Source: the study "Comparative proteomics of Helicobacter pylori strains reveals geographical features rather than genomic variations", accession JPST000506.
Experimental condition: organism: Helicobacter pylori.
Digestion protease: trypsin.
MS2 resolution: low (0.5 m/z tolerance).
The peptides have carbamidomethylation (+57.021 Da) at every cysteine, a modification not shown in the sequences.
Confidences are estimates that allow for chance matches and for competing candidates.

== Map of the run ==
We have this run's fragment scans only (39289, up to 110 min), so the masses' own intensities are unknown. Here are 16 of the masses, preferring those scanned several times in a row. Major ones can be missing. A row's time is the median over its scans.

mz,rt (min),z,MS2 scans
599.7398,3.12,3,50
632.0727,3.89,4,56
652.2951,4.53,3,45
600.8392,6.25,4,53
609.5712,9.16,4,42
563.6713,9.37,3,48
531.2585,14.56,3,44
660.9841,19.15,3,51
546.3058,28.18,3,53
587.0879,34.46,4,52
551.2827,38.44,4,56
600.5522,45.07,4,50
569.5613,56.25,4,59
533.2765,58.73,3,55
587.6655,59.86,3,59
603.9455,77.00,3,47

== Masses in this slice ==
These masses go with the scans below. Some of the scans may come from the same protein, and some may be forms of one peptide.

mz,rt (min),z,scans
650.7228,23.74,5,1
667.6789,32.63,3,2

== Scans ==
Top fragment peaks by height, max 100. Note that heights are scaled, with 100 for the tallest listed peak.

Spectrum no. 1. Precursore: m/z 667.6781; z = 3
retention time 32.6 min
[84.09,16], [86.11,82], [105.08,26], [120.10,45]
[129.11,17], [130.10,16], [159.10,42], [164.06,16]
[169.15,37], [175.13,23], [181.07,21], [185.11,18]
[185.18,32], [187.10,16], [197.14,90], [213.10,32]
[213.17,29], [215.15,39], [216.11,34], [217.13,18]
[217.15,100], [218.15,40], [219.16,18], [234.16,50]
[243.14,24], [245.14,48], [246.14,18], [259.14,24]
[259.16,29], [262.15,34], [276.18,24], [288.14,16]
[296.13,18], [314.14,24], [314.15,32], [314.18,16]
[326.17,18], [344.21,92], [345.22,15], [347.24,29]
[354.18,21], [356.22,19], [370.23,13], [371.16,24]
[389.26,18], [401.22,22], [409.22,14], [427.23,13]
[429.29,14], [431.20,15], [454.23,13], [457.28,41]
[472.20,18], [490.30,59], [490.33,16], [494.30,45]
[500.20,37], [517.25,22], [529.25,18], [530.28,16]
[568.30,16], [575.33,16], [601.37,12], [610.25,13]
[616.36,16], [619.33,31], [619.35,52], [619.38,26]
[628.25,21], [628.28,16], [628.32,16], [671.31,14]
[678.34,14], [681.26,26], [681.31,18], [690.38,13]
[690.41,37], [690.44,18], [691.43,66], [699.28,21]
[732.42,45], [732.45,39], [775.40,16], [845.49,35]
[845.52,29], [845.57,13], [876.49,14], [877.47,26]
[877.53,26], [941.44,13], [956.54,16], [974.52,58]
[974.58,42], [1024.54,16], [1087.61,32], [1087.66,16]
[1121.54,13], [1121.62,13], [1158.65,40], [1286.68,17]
Assignment: SQPDTGEQALEILETITR
Reliability: confident
Other contenders: nothing close
From: Protein RecA (recA, P42445)
Ions assigned:
m/z 86.11: immonium L/I
m/z 175.13: y1+
m/z 259.16: y2-NH3+
m/z 276.18: y2+
m/z 296.13: b3-NH3+
m/z 389.26: y3+
m/z 490.30: y4+
m/z 529.25: b5+
m/z 601.37: y5-H2O+
m/z 619.35: y5+
m/z 732.42: y6+
m/z 845.49: y7+
m/z 956.54: y8-H2O+
m/z 974.52: y8+
m/z 1087.61: y9+
m/z 1158.65: y10+
m/z 1286.68: y11+

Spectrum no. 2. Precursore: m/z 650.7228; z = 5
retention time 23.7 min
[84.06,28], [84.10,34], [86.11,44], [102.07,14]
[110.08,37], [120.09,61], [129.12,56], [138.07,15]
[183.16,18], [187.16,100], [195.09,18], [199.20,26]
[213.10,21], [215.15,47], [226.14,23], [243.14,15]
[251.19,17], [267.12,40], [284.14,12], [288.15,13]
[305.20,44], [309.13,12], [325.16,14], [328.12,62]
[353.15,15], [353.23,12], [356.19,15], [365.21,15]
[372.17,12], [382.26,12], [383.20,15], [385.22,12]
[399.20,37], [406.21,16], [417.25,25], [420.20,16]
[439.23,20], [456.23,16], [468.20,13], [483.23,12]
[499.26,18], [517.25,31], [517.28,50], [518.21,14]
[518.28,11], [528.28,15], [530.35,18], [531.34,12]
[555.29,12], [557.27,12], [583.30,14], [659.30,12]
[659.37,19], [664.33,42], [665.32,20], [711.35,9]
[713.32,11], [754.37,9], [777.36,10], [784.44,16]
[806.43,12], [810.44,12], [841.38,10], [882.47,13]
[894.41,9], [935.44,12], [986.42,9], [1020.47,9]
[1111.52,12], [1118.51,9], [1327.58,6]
Assignment: QEINFDSMSLNPTGFM[Oxidation]VTGYDVTEIAILK
Reliability: possible
Other contenders: QEINFDSM[Oxidation]SLNPTGFMVTGYDVTEIAILK (unlikely)
The peaks do not settle the modification site.
From: VirB8 type IV secretion protein (virB8, A0A060D0I5), if the peptide is right
Ions assigned for the first candidate:
m/z 86.11: immonium L/I
m/z 120.09: immonium F
m/z 129.12: y1-H2O+
m/z 187.16: y3++
m/z 243.14: y2-NH3+ or b4++
m/z 353.15: b3-H2O+
m/z 356.19: y3-NH3+
m/z 468.20: b4-NH3+
m/z 557.27: y5+
m/z 711.35: y13++
m/z 841.38: b15++
m/z 986.42: y18++

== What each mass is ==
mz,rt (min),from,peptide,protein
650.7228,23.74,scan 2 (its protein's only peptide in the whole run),QEINFDSMSLNPTGFM[Oxidation]VTGYDVTEIAILK (only a guess),"virB8, if the peptide is right (rests on one peptide)"
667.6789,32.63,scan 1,SQPDTGEQALEILETITR,recA